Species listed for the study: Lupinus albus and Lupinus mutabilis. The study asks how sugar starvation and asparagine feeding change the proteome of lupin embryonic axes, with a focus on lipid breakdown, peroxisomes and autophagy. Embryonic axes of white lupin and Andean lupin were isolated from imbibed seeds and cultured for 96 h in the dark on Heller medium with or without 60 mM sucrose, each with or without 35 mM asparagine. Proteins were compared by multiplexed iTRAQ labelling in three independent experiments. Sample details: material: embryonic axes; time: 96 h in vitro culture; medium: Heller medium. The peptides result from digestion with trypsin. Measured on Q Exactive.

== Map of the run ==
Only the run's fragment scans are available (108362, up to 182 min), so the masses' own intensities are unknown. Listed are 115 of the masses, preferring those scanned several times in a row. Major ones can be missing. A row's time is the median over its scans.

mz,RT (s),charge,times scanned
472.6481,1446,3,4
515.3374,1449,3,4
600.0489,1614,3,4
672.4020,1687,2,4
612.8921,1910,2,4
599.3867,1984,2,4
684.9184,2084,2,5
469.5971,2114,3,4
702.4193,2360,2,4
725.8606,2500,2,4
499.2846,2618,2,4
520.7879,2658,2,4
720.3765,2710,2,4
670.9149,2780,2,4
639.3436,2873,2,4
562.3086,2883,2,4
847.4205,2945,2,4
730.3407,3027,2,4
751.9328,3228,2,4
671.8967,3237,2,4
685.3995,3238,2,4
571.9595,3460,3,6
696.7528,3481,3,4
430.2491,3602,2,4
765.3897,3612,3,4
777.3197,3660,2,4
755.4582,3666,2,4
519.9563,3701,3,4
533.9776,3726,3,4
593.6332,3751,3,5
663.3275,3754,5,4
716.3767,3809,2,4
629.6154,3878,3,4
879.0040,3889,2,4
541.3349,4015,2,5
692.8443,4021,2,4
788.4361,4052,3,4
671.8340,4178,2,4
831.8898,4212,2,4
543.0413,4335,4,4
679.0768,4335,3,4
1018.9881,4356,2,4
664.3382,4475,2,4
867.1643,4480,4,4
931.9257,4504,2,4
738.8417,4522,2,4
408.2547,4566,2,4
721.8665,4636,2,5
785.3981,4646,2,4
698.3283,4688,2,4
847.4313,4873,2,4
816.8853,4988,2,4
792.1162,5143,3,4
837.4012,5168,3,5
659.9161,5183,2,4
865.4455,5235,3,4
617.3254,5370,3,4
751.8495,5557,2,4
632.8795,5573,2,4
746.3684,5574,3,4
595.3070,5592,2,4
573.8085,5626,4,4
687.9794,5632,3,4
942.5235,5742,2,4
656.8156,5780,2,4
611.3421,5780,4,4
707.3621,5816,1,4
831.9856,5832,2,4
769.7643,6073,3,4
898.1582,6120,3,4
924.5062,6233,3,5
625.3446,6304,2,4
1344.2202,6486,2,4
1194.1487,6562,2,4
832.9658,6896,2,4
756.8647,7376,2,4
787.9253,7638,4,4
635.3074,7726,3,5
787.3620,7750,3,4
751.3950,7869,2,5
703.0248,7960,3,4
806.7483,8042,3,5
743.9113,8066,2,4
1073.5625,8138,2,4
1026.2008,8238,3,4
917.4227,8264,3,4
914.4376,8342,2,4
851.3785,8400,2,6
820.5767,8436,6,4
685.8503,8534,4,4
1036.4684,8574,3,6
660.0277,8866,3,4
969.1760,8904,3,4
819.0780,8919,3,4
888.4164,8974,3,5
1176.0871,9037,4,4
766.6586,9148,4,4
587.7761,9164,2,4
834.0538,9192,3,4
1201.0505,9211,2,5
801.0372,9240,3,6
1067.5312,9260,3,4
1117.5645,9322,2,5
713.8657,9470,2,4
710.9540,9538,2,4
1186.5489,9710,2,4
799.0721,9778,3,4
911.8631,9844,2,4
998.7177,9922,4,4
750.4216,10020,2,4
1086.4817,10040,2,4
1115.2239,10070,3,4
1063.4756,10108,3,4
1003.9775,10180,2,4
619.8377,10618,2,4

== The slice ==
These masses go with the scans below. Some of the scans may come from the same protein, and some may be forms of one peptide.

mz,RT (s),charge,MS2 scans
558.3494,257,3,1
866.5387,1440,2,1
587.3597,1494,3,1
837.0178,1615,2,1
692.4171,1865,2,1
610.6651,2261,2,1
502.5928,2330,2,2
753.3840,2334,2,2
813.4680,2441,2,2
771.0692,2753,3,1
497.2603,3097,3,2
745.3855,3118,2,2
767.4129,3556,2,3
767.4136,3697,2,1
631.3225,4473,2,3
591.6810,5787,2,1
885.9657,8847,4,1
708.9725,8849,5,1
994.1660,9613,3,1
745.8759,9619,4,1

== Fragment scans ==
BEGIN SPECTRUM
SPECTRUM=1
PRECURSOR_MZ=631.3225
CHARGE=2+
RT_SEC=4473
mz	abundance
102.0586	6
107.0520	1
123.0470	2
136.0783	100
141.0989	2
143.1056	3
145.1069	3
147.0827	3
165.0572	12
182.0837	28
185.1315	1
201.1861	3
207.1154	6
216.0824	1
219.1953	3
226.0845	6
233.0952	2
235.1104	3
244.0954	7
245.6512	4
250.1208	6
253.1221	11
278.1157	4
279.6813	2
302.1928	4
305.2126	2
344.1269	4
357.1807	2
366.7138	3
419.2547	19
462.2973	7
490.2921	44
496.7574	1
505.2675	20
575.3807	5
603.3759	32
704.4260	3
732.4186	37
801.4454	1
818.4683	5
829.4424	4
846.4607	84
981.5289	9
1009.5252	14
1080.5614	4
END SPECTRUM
Labelled peaks:
ion	m/z
b5	846.4607
b2	490.2921
b4	732.4186
b3	603.3759
y1	182.0837
b1	419.2547
b6	1009.5252
a6	981.5289
a2	462.2973
internal-NY-CO	250.1208
a5	818.4683
a3	575.3807
internal-NY	278.1157
b5-NH3	829.4424
b7	1080.5614
a4	704.4260
cleaved tag	305.2126
Proposed peptide: [+304.2054]-NALENYAY
Estimated probability: 99%
Lower-ranked matches: n/a
From: Putative Heat shock protein 70 family (Lalb_Chr25g0289601, A0A6A4NDZ9, Lupinus albus)

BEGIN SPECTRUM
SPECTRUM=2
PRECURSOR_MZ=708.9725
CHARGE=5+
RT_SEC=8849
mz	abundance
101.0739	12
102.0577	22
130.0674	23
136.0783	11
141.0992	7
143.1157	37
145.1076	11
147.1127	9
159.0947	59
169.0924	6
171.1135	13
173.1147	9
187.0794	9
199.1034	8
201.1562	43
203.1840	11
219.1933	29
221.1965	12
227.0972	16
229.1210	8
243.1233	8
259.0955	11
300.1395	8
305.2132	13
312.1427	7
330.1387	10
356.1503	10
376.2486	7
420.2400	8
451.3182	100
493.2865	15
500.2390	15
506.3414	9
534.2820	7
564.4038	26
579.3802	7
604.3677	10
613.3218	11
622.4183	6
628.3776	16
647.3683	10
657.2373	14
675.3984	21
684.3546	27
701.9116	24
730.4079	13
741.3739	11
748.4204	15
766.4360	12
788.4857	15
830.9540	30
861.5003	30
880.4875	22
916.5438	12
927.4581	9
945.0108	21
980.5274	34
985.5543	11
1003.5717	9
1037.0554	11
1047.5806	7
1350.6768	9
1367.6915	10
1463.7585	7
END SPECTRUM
Labelled peaks:
ion	m/z
y1	451.3182
imm(W)	159.0947
a2	143.1157
y11^2	980.5274
y8^2	830.9540
y6^2	701.9116
y9^2	880.4875
y10^2	945.0108
y5^2	628.3776
b5	500.2390
cleaved tag	305.2132
b2	171.1135
y7^2	766.4360
b6	613.3218
b7	741.3739
y3^2	506.3414
b8	927.4581
y2	579.3802
Proposed peptide: AVEEAIQWLEGNQLAEVEEFEDK[+304.2054]QK[+304.2054]
Estimated probability: 99%
Lower-ranked matches: n/a
From: a variant or close relative of Putative Heat shock protein 70 family (Lalb_Chr25g0289601, A0A6A4NDZ9, Lupinus albus)

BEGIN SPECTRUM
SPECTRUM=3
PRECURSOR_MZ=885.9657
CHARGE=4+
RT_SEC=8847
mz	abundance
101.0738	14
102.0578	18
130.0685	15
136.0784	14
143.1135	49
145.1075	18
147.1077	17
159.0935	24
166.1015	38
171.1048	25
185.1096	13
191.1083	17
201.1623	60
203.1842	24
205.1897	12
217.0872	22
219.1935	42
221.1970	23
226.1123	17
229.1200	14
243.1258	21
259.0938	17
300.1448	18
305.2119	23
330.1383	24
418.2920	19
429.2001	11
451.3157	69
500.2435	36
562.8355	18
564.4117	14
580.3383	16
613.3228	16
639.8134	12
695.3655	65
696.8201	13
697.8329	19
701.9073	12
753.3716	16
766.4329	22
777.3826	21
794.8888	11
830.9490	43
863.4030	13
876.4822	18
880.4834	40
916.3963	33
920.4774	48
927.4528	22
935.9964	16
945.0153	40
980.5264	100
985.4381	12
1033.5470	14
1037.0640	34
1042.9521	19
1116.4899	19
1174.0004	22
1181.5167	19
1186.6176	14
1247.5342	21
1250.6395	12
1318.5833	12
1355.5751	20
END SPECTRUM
Same neutral mass as scan 2, in a different charge state and at about the same time. Shared peaks include that scan's b8, y1, y6^2, y7^2, y8^2, y9^2, y10^2 and y11^2.
Labelled peaks:
ion	m/z
y11^2	980.5264
y1	451.3157
y8^2	830.9490
y10^2	945.0153
y9^2	880.4834
b5	500.2435
y12^2	1037.0640
imm(W)	159.0935
cleaved tag	305.2119
b8	927.4528
y7^2	766.4329
b6	613.3228
y10-H2O^2	935.9964
y15^2	1186.6176
y6^2	701.9073
b4	429.2001
Proposed peptide: AVEEAIQWLEGNQLAEVEEFEDK[+304.2054]QK[+304.2054]
Estimated probability: 99%
Lower-ranked matches: n/a
From: a variant or close relative of Putative Heat shock protein 70 family (Lalb_Chr25g0289601, A0A6A4NDZ9, Lupinus albus)

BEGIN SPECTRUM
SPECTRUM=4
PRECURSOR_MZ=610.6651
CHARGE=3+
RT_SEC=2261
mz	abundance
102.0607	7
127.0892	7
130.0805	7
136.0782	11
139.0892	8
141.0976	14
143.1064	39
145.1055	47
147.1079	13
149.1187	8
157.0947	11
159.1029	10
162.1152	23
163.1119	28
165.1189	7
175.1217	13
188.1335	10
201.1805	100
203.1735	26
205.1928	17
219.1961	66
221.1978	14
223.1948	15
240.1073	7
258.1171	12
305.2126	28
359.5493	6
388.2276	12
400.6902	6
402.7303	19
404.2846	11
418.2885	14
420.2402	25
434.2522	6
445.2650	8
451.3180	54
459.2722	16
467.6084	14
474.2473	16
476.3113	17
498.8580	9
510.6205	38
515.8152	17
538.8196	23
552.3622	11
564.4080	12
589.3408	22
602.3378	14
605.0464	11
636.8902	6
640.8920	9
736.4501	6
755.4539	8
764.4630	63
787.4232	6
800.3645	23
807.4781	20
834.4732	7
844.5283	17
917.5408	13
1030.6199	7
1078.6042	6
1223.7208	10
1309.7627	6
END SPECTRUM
Labelled peaks:
ion	m/z
cleaved tag	305.2126
b1	420.2402
y7	800.3645
b4^2	402.7303
b6^2	515.8152
y4	474.2473
b5^2	459.2722
y1	175.1217
b5	917.5408
b8-H2O	1223.7208
b6	1030.6199
b4-NH3	787.4232
y7^2	400.6902
Proposed peptide: [+304.2054]-DRVEIIPNDQGNR
Estimated probability: 60%
Lower-ranked matches: other (40%)
From: a variant or close relative of Putative Heat shock protein 70 family (Lalb_Chr25g0289601, A0A6A4NDZ9, Lupinus albus), if the peptide is right

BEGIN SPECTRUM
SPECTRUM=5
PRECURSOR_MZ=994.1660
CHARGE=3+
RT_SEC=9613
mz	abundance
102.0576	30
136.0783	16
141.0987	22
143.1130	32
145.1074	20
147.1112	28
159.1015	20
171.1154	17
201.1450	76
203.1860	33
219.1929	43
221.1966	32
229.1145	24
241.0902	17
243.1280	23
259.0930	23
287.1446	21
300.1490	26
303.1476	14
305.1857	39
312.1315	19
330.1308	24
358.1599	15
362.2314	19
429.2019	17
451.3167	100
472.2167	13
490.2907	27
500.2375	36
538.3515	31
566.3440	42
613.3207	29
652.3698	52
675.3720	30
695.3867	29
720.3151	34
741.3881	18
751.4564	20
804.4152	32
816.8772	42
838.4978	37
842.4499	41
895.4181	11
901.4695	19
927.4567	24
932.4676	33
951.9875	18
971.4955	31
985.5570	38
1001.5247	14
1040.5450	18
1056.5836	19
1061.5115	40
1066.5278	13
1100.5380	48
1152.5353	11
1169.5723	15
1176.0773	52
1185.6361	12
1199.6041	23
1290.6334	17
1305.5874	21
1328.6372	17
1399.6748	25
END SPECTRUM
Relative to scan 2, this peptide measures about 560.35 Da lighter. Recurring here: that scan's b2, b5, b6, b7, b8 and y1.
Labelled peaks:
ion	m/z
y1	451.3167
y17-NH3^2	1176.0773
y6	1100.5380
y2	566.3440
y4	842.4499
b5	500.2375
y5	971.4955
b6	613.3207
y3	695.3867
y9	1399.6748
b8	927.4567
internal-EEA	330.1308
y7	1199.6041
b9	1040.5450
b7	741.3881
b4	429.2019
b2	171.1154
y8	1328.6372
b10	1169.5723
internal-VEE	358.1599
b10-NH3	1152.5353
Proposed peptide: AVEEAIQWLEGNQLAEVEEFEDK[+304.2054]
Estimated probability: 99%
Lower-ranked matches: n/a
From: a variant or close relative of Putative Heat shock protein 70 family (Lalb_Chr25g0289601, A0A6A4NDZ9, Lupinus albus)

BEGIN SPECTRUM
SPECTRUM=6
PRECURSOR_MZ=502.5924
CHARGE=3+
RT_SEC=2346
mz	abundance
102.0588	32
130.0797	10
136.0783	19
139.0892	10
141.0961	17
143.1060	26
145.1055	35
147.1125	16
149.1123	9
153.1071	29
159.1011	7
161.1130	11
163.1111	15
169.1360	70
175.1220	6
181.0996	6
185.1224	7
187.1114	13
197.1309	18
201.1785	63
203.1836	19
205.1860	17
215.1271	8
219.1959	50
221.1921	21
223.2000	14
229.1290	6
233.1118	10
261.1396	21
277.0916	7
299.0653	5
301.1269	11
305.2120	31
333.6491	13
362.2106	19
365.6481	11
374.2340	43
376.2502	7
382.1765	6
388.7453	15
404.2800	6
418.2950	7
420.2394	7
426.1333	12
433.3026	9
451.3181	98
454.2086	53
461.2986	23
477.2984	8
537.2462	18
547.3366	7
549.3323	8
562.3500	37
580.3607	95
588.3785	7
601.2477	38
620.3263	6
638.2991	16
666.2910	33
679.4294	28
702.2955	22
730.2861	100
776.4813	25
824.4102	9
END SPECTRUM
Labelled peaks:
ion	m/z
b3	730.2861
y1	451.3181
y2	580.3607
b1	454.2086
b2	601.2477
y2-H2O	562.3500
b3-CH4SO	666.2910
cleaved tag	305.2120
y3	679.4294
y4	776.4813
a3	702.2955
b2-CH4SO	537.2462
y4^2	388.7453
Proposed peptide: [+304.2054]-C[+45.9877]M[+15.9949]EPVEK[+304.2054]
Estimated probability: 99%
Lower-ranked matches: n/a
From: Putative Heat shock protein 70 family (Lalb_Chr25g0289601, A0A6A4NDZ9, Lupinus albus)

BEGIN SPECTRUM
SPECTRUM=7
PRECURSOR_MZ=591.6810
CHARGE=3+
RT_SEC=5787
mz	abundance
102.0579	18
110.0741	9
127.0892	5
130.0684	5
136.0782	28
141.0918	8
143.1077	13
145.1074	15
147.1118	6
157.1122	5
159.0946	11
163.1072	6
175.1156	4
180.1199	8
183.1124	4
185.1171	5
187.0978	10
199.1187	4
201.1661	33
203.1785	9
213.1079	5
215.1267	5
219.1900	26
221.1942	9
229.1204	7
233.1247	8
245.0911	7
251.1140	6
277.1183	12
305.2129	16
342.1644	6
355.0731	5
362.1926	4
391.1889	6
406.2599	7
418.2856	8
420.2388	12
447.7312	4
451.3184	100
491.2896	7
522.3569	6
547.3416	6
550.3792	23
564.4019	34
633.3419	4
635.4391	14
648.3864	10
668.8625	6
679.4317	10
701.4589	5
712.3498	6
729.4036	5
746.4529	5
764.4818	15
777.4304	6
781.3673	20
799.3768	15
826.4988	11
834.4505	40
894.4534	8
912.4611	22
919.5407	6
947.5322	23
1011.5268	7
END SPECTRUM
Labelled peaks:
ion	m/z
y1	451.3184
b5	834.4505
b6	947.5322
cleaved tag	305.2129
y4	826.4988
y3	679.4317
b3	648.3864
b1	406.2599
b4	777.4304
a6	919.5407
Proposed peptide: [+304.2054]-TIEEGIFEVK[+304.2054]
Estimated probability: 99%
Lower-ranked matches: n/a
From: Putative Heat shock protein 70 family (Lalb_Chr25g0289601, A0A6A4NDZ9, Lupinus albus)

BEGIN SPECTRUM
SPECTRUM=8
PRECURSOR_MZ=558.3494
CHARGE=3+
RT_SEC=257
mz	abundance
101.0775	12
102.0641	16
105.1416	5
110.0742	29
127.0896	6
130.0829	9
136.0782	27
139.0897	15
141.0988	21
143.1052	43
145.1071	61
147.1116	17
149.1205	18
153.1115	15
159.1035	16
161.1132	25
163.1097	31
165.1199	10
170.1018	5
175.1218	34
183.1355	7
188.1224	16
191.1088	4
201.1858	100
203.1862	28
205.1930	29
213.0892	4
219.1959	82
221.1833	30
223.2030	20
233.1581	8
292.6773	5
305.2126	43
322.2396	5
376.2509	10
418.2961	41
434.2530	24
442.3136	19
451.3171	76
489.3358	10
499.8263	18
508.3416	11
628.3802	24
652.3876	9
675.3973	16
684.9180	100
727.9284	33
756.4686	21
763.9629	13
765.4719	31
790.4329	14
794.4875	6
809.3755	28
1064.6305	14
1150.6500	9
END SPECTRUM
Labelled peaks:
ion	m/z
y1	451.3171
cleaved tag	305.2126
b1	418.2961
y6^2	628.3802
y2^2	442.3136
y3^2	499.8263
b4	675.3973
b5	790.4329
b2	489.3358
Proposed peptide: [+304.2054]-LAADDK[+304.2054]K[+304.2054]
Estimated probability: 80%
Lower-ranked matches: other (20%)
From: Putative Heat shock protein 70 family (Lalb_Chr25g0289601, A0A6A4NDZ9, Lupinus albus), if the peptide is right

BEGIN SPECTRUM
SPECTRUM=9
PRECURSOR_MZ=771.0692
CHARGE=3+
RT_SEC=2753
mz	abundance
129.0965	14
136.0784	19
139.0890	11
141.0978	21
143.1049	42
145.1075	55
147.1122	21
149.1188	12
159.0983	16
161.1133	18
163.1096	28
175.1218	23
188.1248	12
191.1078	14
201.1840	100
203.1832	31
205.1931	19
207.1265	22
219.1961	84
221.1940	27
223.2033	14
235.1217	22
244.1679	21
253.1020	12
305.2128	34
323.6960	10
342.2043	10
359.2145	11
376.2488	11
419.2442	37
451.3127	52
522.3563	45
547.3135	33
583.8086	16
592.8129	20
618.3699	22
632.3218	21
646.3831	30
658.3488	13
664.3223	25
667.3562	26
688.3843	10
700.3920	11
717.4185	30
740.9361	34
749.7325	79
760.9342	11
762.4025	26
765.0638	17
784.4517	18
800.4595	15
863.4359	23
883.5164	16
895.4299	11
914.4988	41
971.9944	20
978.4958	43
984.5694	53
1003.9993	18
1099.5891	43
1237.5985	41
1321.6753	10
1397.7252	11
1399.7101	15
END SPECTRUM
Labelled peaks:
ion	m/z
precursor-CH4SO^3	749.7325
y6	984.5694
y1	451.3127
y2	522.3563
y7	1099.5891
b6	978.4958
b6-CH4SO	914.4988
cleaved tag	305.2128
b2	547.3135
b3	646.3831
b4	717.4185
y9^2	667.3562
b9^2	664.3223
y4	784.4517
precursor-H2O^3	765.0638
y5	883.5164
b5-CH4SO	800.4595
y9-H2O^2	658.3488
b13^2	895.4299
b4-NH3	700.3920
Proposed peptide: [+304.2054]-NQVAM[+15.9949]NPHN[+0.9840]TVFDAK[+304.2054]
Estimated probability: 99%
Lower-ranked matches: n/a
From: a variant or close relative of Putative Heat shock protein 70 family (Lalb_Chr25g0289601, A0A6A4NDZ9, Lupinus albus)

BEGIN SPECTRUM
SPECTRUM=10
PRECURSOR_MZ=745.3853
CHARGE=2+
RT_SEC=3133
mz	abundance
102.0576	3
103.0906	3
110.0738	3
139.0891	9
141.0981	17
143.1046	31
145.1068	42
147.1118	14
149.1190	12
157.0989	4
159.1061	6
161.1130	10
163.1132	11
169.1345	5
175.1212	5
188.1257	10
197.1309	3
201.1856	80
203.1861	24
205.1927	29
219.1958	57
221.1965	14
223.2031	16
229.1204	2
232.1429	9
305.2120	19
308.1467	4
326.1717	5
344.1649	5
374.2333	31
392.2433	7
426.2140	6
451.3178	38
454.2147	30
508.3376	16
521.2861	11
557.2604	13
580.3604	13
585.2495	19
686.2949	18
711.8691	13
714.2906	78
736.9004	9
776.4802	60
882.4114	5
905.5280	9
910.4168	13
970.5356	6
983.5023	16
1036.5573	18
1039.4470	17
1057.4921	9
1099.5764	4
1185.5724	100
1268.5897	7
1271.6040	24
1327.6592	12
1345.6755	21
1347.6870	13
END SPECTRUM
Compared with scan 6, this peptide measures about 16.00 Da lighter. Shared peaks include that scan's b1, y1, y2 and y4. Shifted by that mass: scan 6's b2 to 585.2495, b3 to 714.2906.
Labelled peaks:
ion	m/z
b3	714.2906
y4	776.4802
y1	451.3178
b1	454.2147
cleaved tag	305.2120
b2	585.2495
y6	1036.5573
a3	686.2949
b6	1039.4470
y2	580.3604
b5	910.4168
a2	557.2604
y5	905.5280
a1	426.2140
internal-EPV	326.1717
Proposed peptide: [+304.2054]-C[+45.9877]MEPVEK[+304.2054]
Estimated probability: 99%
Lower-ranked matches: n/a
From: Putative Heat shock protein 70 family (Lalb_Chr25g0289601, A0A6A4NDZ9, Lupinus albus)

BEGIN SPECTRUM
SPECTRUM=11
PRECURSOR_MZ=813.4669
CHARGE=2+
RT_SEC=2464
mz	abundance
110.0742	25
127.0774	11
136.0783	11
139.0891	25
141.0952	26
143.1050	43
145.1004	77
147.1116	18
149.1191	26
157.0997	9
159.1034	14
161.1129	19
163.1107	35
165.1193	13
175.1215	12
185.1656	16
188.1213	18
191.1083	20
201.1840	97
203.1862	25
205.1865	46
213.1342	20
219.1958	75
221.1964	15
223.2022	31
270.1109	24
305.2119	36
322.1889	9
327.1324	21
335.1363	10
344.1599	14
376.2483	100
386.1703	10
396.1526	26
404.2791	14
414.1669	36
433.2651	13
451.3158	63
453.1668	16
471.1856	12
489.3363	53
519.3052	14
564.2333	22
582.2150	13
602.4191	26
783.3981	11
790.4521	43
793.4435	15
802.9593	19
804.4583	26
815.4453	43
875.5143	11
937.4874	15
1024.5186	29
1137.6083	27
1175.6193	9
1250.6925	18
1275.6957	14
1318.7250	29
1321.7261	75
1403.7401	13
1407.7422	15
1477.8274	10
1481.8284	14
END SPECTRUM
Labelled peaks:
ion	m/z
b1	376.2483
y1	451.3158
b2	489.3363
cleaved tag	305.2119
y7	1024.5186
y8	1137.6083
b3	602.4191
precursor-H2O^2	804.4583
y9	1250.6925
y6	937.4874
b6	875.5143
b9	1175.6193
Proposed peptide: [+304.2054]-AILSGEGNEK[+304.2054]
Estimated probability: 99%
Lower-ranked matches: n/a
From: Putative Heat shock protein 70 family (Lalb_Chr25g0289601, A0A6A4NDZ9, Lupinus albus)

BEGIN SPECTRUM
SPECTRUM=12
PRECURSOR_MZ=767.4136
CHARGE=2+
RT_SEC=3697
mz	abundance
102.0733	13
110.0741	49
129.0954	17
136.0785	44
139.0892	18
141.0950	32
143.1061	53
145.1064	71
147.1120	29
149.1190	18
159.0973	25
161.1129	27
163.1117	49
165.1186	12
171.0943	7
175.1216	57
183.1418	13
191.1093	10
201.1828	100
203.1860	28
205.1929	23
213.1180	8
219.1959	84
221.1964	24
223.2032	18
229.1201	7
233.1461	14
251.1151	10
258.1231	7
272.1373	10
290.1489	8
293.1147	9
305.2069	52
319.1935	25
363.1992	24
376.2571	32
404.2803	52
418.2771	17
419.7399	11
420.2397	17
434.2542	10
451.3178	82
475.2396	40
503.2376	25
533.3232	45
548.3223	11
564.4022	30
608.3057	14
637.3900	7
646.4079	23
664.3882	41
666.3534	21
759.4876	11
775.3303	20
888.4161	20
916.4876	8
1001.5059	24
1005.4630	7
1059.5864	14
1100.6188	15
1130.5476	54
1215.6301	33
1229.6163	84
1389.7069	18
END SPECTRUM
Labelled peaks:
ion	m/z
y1	175.1216
y10	1130.5476
b1	404.2803
b2	533.3232
y9	1001.5059
b3	646.4079
y7	775.3303
y8	888.4161
b7	1059.5864
b4	759.4876
y2-H2O	272.1373
y2	290.1489
Proposed peptide: [+304.2054]-VEIIANDQGN[+0.9840]R
Estimated probability: 65%
Lower-ranked matches: [+304.2054]-VEIIANDQ[+0.9840]GNR (30%)
From: Putative Heat shock protein 70 family (Lalb_Chr25g0289601, A0A6A4NDZ9, Lupinus albus)

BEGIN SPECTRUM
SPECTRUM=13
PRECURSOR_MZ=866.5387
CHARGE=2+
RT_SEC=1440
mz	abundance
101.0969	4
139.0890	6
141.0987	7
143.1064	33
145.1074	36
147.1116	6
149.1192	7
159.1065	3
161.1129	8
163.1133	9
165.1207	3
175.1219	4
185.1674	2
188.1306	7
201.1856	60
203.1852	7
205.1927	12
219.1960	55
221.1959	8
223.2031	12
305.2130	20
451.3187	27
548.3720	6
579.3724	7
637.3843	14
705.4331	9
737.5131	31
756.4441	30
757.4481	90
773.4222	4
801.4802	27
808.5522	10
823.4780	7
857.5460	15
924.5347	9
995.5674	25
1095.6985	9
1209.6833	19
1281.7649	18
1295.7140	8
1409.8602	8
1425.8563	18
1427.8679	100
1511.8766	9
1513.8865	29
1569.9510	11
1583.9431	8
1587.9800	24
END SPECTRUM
Labelled peaks:
ion	m/z
b1	737.5131
y1	451.3187
y7	995.5674
cleaved tag	305.2130
b7	1281.7649
y3	637.3843
b2	808.5522
b5	1095.6985
y6	924.5347
y5	823.4780
Proposed peptide: [+304.2054]-K[+304.2054]ATSVGEK[+304.2054]
Estimated probability: 98%
Lower-ranked matches: n/a
From: Putative Heat shock protein 70 family (Lalb_Chr25g0289601, A0A6A4NDZ9, Lupinus albus)

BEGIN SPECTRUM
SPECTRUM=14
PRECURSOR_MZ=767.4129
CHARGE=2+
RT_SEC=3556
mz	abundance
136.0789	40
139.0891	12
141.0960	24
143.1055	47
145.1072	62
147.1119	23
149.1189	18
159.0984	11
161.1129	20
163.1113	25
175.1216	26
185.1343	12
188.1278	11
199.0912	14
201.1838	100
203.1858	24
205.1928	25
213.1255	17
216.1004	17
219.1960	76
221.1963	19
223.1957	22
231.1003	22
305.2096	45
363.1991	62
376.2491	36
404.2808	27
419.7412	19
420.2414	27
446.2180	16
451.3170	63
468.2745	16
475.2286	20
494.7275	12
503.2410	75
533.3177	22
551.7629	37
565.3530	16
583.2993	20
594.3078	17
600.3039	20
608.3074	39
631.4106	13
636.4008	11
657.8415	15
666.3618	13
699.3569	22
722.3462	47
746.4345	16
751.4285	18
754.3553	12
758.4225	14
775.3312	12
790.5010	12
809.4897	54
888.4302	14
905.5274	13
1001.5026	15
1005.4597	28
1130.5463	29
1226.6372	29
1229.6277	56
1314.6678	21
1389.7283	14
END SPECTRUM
Labelled peaks:
ion	m/z
y10	1130.5463
b1	404.2808
y1	175.1216
b2	533.3177
y4	475.2286
y9	1001.5026
y8	888.4302
y7	775.3312
Proposed peptide: [+304.2054]-VEIIANDQ[+0.9840]GNR
Estimated probability: 50%
Lower-ranked matches: [+304.2054]-VEIIANDQGN[+0.9840]R (25%); other (25%)
From: Putative Heat shock protein 70 family (Lalb_Chr25g0289601, A0A6A4NDZ9, Lupinus albus), if the peptide is right

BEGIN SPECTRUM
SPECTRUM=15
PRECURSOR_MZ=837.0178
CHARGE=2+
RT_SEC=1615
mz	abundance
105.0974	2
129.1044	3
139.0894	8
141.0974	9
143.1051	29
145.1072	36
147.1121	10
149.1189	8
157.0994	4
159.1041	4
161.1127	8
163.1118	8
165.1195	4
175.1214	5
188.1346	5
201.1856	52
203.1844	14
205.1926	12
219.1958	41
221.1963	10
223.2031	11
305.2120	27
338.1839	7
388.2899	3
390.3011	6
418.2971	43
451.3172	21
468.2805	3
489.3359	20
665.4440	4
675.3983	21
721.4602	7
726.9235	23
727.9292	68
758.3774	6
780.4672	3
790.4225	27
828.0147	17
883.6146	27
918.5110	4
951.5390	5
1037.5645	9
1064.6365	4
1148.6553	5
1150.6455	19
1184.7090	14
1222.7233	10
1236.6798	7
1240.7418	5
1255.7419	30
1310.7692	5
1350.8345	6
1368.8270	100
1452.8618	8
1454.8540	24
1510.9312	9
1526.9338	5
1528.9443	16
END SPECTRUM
Labelled peaks:
ion	m/z
b1	418.2971
y6	1255.7419
b5	790.4225
y2	883.6146
cleaved tag	305.2120
b4	675.3983
y1	451.3172
b2	489.3359
precursor-H2O^2	828.0147
y5	1184.7090
b6	1222.7233
a1	390.3011
Proposed peptide: [+304.2054]-LAADDK[+304.2054]K[+304.2054]
Estimated probability: 75%
Lower-ranked matches: other (25%)
From: Putative Heat shock protein 70 family (Lalb_Chr25g0289601, A0A6A4NDZ9, Lupinus albus), if the peptide is right

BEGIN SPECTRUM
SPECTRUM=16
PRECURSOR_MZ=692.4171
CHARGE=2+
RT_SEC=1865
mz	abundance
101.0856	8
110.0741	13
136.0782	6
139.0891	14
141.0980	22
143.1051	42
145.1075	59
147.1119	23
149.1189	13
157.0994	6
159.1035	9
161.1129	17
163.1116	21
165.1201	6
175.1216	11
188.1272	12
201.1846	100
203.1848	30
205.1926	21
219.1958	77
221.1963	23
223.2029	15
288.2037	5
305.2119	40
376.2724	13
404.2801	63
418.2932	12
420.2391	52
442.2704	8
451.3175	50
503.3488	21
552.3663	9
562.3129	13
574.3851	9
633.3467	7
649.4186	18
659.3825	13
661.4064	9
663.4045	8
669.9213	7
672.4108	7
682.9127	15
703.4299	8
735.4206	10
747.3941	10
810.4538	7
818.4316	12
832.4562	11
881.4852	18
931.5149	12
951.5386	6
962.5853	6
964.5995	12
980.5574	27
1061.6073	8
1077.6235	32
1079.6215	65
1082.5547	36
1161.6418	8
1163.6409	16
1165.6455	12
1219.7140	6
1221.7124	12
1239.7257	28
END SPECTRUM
Labelled peaks:
ion	m/z
b1	420.2391
y1	451.3175
cleaved tag	305.2119
y3	649.4186
y6	964.5995
b4	735.4206
y2	552.3663
Proposed peptide: [+304.2054]-N[+0.9840]TTIPTK[+304.2054]
Estimated probability: 50%
Lower-ranked matches: other (50%)
From: Putative Heat shock protein 70 family (Lalb_Chr25g0289601, A0A6A4NDZ9, Lupinus albus), if the peptide is right

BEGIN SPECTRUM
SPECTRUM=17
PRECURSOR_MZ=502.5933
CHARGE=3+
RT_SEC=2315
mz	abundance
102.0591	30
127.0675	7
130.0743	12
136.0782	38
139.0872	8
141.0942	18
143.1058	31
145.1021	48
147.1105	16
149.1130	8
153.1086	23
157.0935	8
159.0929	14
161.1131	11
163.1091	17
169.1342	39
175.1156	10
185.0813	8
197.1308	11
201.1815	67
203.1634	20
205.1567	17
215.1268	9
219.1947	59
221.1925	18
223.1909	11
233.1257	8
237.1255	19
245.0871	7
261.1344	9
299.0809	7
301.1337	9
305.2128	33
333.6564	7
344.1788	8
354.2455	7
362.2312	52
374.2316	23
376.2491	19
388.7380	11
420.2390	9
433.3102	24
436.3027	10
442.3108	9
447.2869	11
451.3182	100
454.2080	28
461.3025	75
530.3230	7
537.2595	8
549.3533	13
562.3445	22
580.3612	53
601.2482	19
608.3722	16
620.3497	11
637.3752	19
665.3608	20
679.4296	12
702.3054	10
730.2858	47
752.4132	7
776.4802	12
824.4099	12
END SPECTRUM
Same precursor as scan 6. Shared peaks include that scan's b1, b2, b3, y1, y2, y3 and y4.
Labelled peaks:
ion	m/z
y1	451.3182
y2	580.3612
b3	730.2858
cleaved tag	305.2128
b1	454.2080
y1-H2O	433.3102
y2-H2O	562.3445
b2	601.2482
y4	776.4802
y3	679.4296
Proposed peptide: [+304.2054]-C[+45.9877]M[+15.9949]EPVEK[+304.2054]
Estimated probability: 99%
Lower-ranked matches: n/a
From: Putative Heat shock protein 70 family (Lalb_Chr25g0289601, A0A6A4NDZ9, Lupinus albus)

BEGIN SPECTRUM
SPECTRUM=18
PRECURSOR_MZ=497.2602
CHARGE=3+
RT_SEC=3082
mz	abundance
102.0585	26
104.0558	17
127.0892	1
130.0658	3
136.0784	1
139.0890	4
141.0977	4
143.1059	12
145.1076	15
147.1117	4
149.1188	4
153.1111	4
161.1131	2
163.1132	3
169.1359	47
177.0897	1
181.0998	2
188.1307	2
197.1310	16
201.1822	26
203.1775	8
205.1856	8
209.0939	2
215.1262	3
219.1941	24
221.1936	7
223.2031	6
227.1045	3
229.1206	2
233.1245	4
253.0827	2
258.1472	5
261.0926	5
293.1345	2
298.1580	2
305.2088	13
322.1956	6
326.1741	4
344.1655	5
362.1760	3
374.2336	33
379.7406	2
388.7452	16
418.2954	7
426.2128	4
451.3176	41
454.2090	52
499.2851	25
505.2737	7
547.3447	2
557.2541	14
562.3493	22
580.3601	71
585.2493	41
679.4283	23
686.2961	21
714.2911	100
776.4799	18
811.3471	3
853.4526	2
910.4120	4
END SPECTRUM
The same neutral mass as scan 10, at another charge. Recurring here: that scan's b1, b2, b3, b5, y1, y2 and y4.
Labelled peaks:
ion	m/z
b3	714.2911
y2	580.3601
b1	454.2090
b2	585.2493
y1	451.3176
y3	679.4283
y2-H2O	562.3493
a3	686.2961
y4	776.4799
y4^2	388.7452
a2	557.2541
internal-ME	261.0926
a1	426.2128
b5	910.4120
b4	811.3471
internal-EP	227.1045
internal-EP-H2O	209.0939
y4-H2O^2	379.7406
Proposed peptide: [+304.2054]-C[+45.9877]MEPVEK[+304.2054]
Estimated probability: 99%
Lower-ranked matches: n/a
From: Putative Heat shock protein 70 family (Lalb_Chr25g0289601, A0A6A4NDZ9, Lupinus albus)

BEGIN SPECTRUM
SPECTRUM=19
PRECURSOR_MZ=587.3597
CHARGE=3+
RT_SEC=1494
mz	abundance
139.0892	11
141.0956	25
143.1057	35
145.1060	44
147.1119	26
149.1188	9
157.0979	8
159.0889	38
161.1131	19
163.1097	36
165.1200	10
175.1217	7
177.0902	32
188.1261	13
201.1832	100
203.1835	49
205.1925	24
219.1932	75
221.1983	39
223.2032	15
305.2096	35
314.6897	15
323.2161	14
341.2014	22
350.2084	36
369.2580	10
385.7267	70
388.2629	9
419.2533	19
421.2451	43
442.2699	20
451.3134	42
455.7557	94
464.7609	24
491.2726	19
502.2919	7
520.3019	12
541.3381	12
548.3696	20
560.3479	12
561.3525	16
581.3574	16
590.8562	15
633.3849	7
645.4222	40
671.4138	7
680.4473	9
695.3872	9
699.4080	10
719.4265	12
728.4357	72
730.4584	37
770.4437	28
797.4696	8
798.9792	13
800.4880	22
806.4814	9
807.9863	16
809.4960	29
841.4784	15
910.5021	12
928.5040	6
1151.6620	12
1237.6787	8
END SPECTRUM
Labelled peaks:
ion	m/z
y1	451.3134
cleaved tag	305.2096
b1	419.2533
precursor-H2O^3	581.3574
b5^2	590.8562
b2	520.3019
y3	695.3872
b3	633.3849
y6^2	671.4138
b2-H2O	502.2919
Proposed peptide: [+304.2054]-NTIK[+304.2054]DEK[+304.2054]
Estimated probability: 90%
Lower-ranked matches: n/a
From: Putative Heat shock protein 70 family (Lalb_Chr25g0289601, A0A6A4NDZ9, Lupinus albus)

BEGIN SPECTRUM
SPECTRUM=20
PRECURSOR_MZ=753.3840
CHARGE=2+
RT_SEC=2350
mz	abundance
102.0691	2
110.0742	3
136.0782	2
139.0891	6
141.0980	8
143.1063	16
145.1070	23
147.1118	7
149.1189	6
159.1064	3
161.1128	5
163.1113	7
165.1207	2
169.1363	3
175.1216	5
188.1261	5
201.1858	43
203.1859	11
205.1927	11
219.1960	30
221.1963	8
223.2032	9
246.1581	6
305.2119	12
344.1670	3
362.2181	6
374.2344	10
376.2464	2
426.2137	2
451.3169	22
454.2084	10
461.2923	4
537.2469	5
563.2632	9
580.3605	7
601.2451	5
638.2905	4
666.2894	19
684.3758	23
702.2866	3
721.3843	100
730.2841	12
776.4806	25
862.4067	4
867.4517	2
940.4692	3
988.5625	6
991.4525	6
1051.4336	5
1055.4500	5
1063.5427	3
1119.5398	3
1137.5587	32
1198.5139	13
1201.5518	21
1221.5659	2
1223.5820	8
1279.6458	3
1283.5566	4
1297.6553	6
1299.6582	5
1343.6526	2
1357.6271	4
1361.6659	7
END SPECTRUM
The same neutral mass as scan 6, at another charge and at about the same time. Recurring here: that scan's b1, b2, b3, y1, y2 and y4.
Labelled peaks:
ion	m/z
precursor-CH4SO^2	721.3843
y4	776.4806
y1	451.3169
b3-CH4SO	666.2894
cleaved tag	305.2119
b3	730.2841
b1	454.2084
y2	580.3605
b6-CH4SO	991.4525
y6-CH4SO	988.5625
b2-CH4SO	537.2469
b2	601.2451
b6	1055.4500
b5-CH4SO	862.4067
a3	702.2866
a1	426.2137
Proposed peptide: [+304.2054]-C[+45.9877]M[+15.9949]EPVEK[+304.2054]
Estimated probability: 90%
Lower-ranked matches: n/a
From: Putative Heat shock protein 70 family (Lalb_Chr25g0289601, A0A6A4NDZ9, Lupinus albus)

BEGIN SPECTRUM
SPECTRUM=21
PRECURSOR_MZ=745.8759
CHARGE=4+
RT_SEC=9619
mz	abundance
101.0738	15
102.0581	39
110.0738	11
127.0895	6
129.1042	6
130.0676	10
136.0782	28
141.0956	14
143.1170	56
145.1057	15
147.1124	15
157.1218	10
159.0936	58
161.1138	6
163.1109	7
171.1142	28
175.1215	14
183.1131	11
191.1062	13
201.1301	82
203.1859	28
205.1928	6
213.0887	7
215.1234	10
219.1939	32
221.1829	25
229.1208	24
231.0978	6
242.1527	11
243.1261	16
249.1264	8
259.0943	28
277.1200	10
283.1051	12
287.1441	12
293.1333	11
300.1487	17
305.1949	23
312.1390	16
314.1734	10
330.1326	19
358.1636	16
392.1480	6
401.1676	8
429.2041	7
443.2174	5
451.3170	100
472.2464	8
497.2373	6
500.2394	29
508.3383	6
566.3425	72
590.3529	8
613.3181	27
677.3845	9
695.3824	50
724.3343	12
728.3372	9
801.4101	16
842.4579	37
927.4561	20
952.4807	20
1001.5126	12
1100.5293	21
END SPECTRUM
The same neutral mass as scan 5, at another charge and at about the same time. Recurring here: that scan's b5, b6, b8, y1, y2, y3, y4 and y6.
Labelled peaks:
ion	m/z
y1	451.3170
y2	566.3425
imm(W)	159.0936
a2	143.1170
y3	695.3824
y4	842.4579
b5	500.2394
b2	171.1142
internal-EE	259.0943
b6	613.3181
y6	1100.5293
b8	927.4561
internal-EF	277.1200
internal-EAI	314.1734
y3-H2O	677.3845
b4	429.2041
internal-EE-CO	231.0978
internal-FED	392.1480
Proposed peptide: AVEEAIQWLEGNQLAEVEEFEDK[+304.2054]
Estimated probability: 90%
Lower-ranked matches: n/a
From: a variant or close relative of Putative Heat shock protein 70 family (Lalb_Chr25g0289601, A0A6A4NDZ9, Lupinus albus)

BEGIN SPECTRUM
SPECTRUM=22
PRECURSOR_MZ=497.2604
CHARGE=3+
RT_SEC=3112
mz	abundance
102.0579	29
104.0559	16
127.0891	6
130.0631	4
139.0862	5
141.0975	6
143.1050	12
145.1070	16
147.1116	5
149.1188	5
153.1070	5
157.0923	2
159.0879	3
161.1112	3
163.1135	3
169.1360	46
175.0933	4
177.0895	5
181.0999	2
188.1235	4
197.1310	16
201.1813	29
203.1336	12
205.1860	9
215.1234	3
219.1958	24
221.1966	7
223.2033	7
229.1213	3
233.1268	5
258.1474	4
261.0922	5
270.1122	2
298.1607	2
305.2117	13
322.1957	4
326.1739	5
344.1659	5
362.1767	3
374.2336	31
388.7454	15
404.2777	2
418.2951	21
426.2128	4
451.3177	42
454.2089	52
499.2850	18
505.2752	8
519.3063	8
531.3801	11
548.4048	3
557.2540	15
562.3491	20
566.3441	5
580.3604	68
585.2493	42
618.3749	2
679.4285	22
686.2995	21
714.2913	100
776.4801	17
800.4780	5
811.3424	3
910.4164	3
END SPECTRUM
Same precursor as scan 18. Recurring here: scan 18's b3, b4, b5, y1, y2, y3, y4 and y4^2.
Labelled peaks:
ion	m/z
b3	714.2913
y2	580.3604
b1	454.2089
y1	451.3177
b2	585.2493
y3	679.4285
a3	686.2995
y2-H2O	562.3491
y4	776.4801
a2	557.2540
y4^2	388.7454
cleaved tag	305.2117
internal-ME	261.0922
a1	426.2128
b4	811.3424
b5	910.4164
Proposed peptide: [+304.2054]-C[+45.9877]MEPVEK[+304.2054]
Estimated probability: 99%
Lower-ranked matches: n/a
From: Putative Heat shock protein 70 family (Lalb_Chr25g0289601, A0A6A4NDZ9, Lupinus albus)

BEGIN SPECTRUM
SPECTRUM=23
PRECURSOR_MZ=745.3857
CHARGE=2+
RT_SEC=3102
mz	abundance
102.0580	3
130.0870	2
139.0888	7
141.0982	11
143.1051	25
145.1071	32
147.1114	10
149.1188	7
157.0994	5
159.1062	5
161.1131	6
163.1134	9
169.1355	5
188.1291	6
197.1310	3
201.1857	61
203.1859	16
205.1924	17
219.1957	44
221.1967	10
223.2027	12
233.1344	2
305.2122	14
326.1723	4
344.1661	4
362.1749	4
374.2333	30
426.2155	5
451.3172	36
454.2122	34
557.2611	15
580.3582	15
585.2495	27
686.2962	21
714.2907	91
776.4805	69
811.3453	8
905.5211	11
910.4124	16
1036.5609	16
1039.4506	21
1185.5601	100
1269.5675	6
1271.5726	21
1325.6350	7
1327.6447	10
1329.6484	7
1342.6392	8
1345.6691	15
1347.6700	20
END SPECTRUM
Same precursor as scan 10. Recurring here: scan 10's b3, b5, b6, y1, y2, y4, y5 and y6.
Labelled peaks:
ion	m/z
b3	714.2907
y4	776.4805
y1	451.3172
b1	454.2122
b2	585.2495
b6	1039.4506
a3	686.2962
b5	910.4124
y6	1036.5609
y2	580.3582
cleaved tag	305.2122
y5	905.5211
b4	811.3453
a1	426.2155
internal-EPV	326.1723
Proposed peptide: [+304.2054]-C[+45.9877]MEPVEK[+304.2054]
Estimated probability: 99%
Lower-ranked matches: n/a
From: Putative Heat shock protein 70 family (Lalb_Chr25g0289601, A0A6A4NDZ9, Lupinus albus)

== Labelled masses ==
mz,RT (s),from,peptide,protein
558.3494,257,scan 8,[+304.2054]-LAADDK[+304.2054]K[+304.2054] (uncertain),"Putative Heat shock protein 70 family (A0A6A4NDZ9), if the peptide is right"
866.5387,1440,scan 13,[+304.2054]-K[+304.2054]ATSVGEK[+304.2054],Putative Heat shock protein 70 family (A0A6A4NDZ9)
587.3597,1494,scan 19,[+304.2054]-NTIK[+304.2054]DEK[+304.2054],Putative Heat shock protein 70 family (A0A6A4NDZ9)
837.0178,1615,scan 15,[+304.2054]-LAADDK[+304.2054]K[+304.2054] (uncertain),"Putative Heat shock protein 70 family (A0A6A4NDZ9), if the peptide is right"
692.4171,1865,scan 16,[+304.2054]-N[+0.9840]TTIPTK[+304.2054] (uncertain),"Putative Heat shock protein 70 family (A0A6A4NDZ9), if the peptide is right"
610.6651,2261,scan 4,[+304.2054]-DRVEIIPNDQGNR (uncertain),"a variant or close relative of Putative Heat shock protein 70 family (A0A6A4NDZ9), if the peptide is right"
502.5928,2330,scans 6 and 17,[+304.2054]-C[+45.9877]M[+15.9949]EPVEK[+304.2054],Putative Heat shock protein 70 family (A0A6A4NDZ9)
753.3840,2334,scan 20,[+304.2054]-C[+45.9877]M[+15.9949]EPVEK[+304.2054],Putative Heat shock protein 70 family (A0A6A4NDZ9)
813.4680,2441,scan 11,[+304.2054]-AILSGEGNEK[+304.2054],Putative Heat shock protein 70 family (A0A6A4NDZ9)
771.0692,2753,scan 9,[+304.2054]-NQVAM[+15.9949]NPHN[+0.9840]TVFDAK[+304.2054],a variant or close relative of Putative Heat shock protein 70 family (A0A6A4NDZ9)
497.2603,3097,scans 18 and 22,[+304.2054]-C[+45.9877]MEPVEK[+304.2054],Putative Heat shock protein 70 family (A0A6A4NDZ9)
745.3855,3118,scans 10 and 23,[+304.2054]-C[+45.9877]MEPVEK[+304.2054],Putative Heat shock protein 70 family (A0A6A4NDZ9)
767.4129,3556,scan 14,[+304.2054]-VEIIANDQ[+0.9840]GNR (uncertain),"Putative Heat shock protein 70 family (A0A6A4NDZ9), if the peptide is right"
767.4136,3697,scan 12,[+304.2054]-VEIIANDQGN[+0.9840]R (site uncertain),Putative Heat shock protein 70 family (A0A6A4NDZ9)
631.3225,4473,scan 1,[+304.2054]-NALENYAY,Putative Heat shock protein 70 family (A0A6A4NDZ9)
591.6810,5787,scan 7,[+304.2054]-TIEEGIFEVK[+304.2054],Putative Heat shock protein 70 family (A0A6A4NDZ9)
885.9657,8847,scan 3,AVEEAIQWLEGNQLAEVEEFEDK[+304.2054]QK[+304.2054],a variant or close relative of Putative Heat shock protein 70 family (A0A6A4NDZ9)
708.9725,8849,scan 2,AVEEAIQWLEGNQLAEVEEFEDK[+304.2054]QK[+304.2054],a variant or close relative of Putative Heat shock protein 70 family (A0A6A4NDZ9)
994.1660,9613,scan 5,AVEEAIQWLEGNQLAEVEEFEDK[+304.2054],a variant or close relative of Putative Heat shock protein 70 family (A0A6A4NDZ9)
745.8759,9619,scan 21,AVEEAIQWLEGNQLAEVEEFEDK[+304.2054],a variant or close relative of Putative Heat shock protein 70 family (A0A6A4NDZ9)

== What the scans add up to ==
- Scans 1, 2, 3, 5, 6, 7, 9, 10, 11, 12, 13, 17, 18, 19, 20, 21, 22 and 23: 10 peptides of Putative Heat shock protein 70 family (Lalb_Chr25g0289601, A0A6A4NDZ9, Lupinus albus) or of its close relatives. Scans 4, 8, 14, 15 and 16 may belong here too.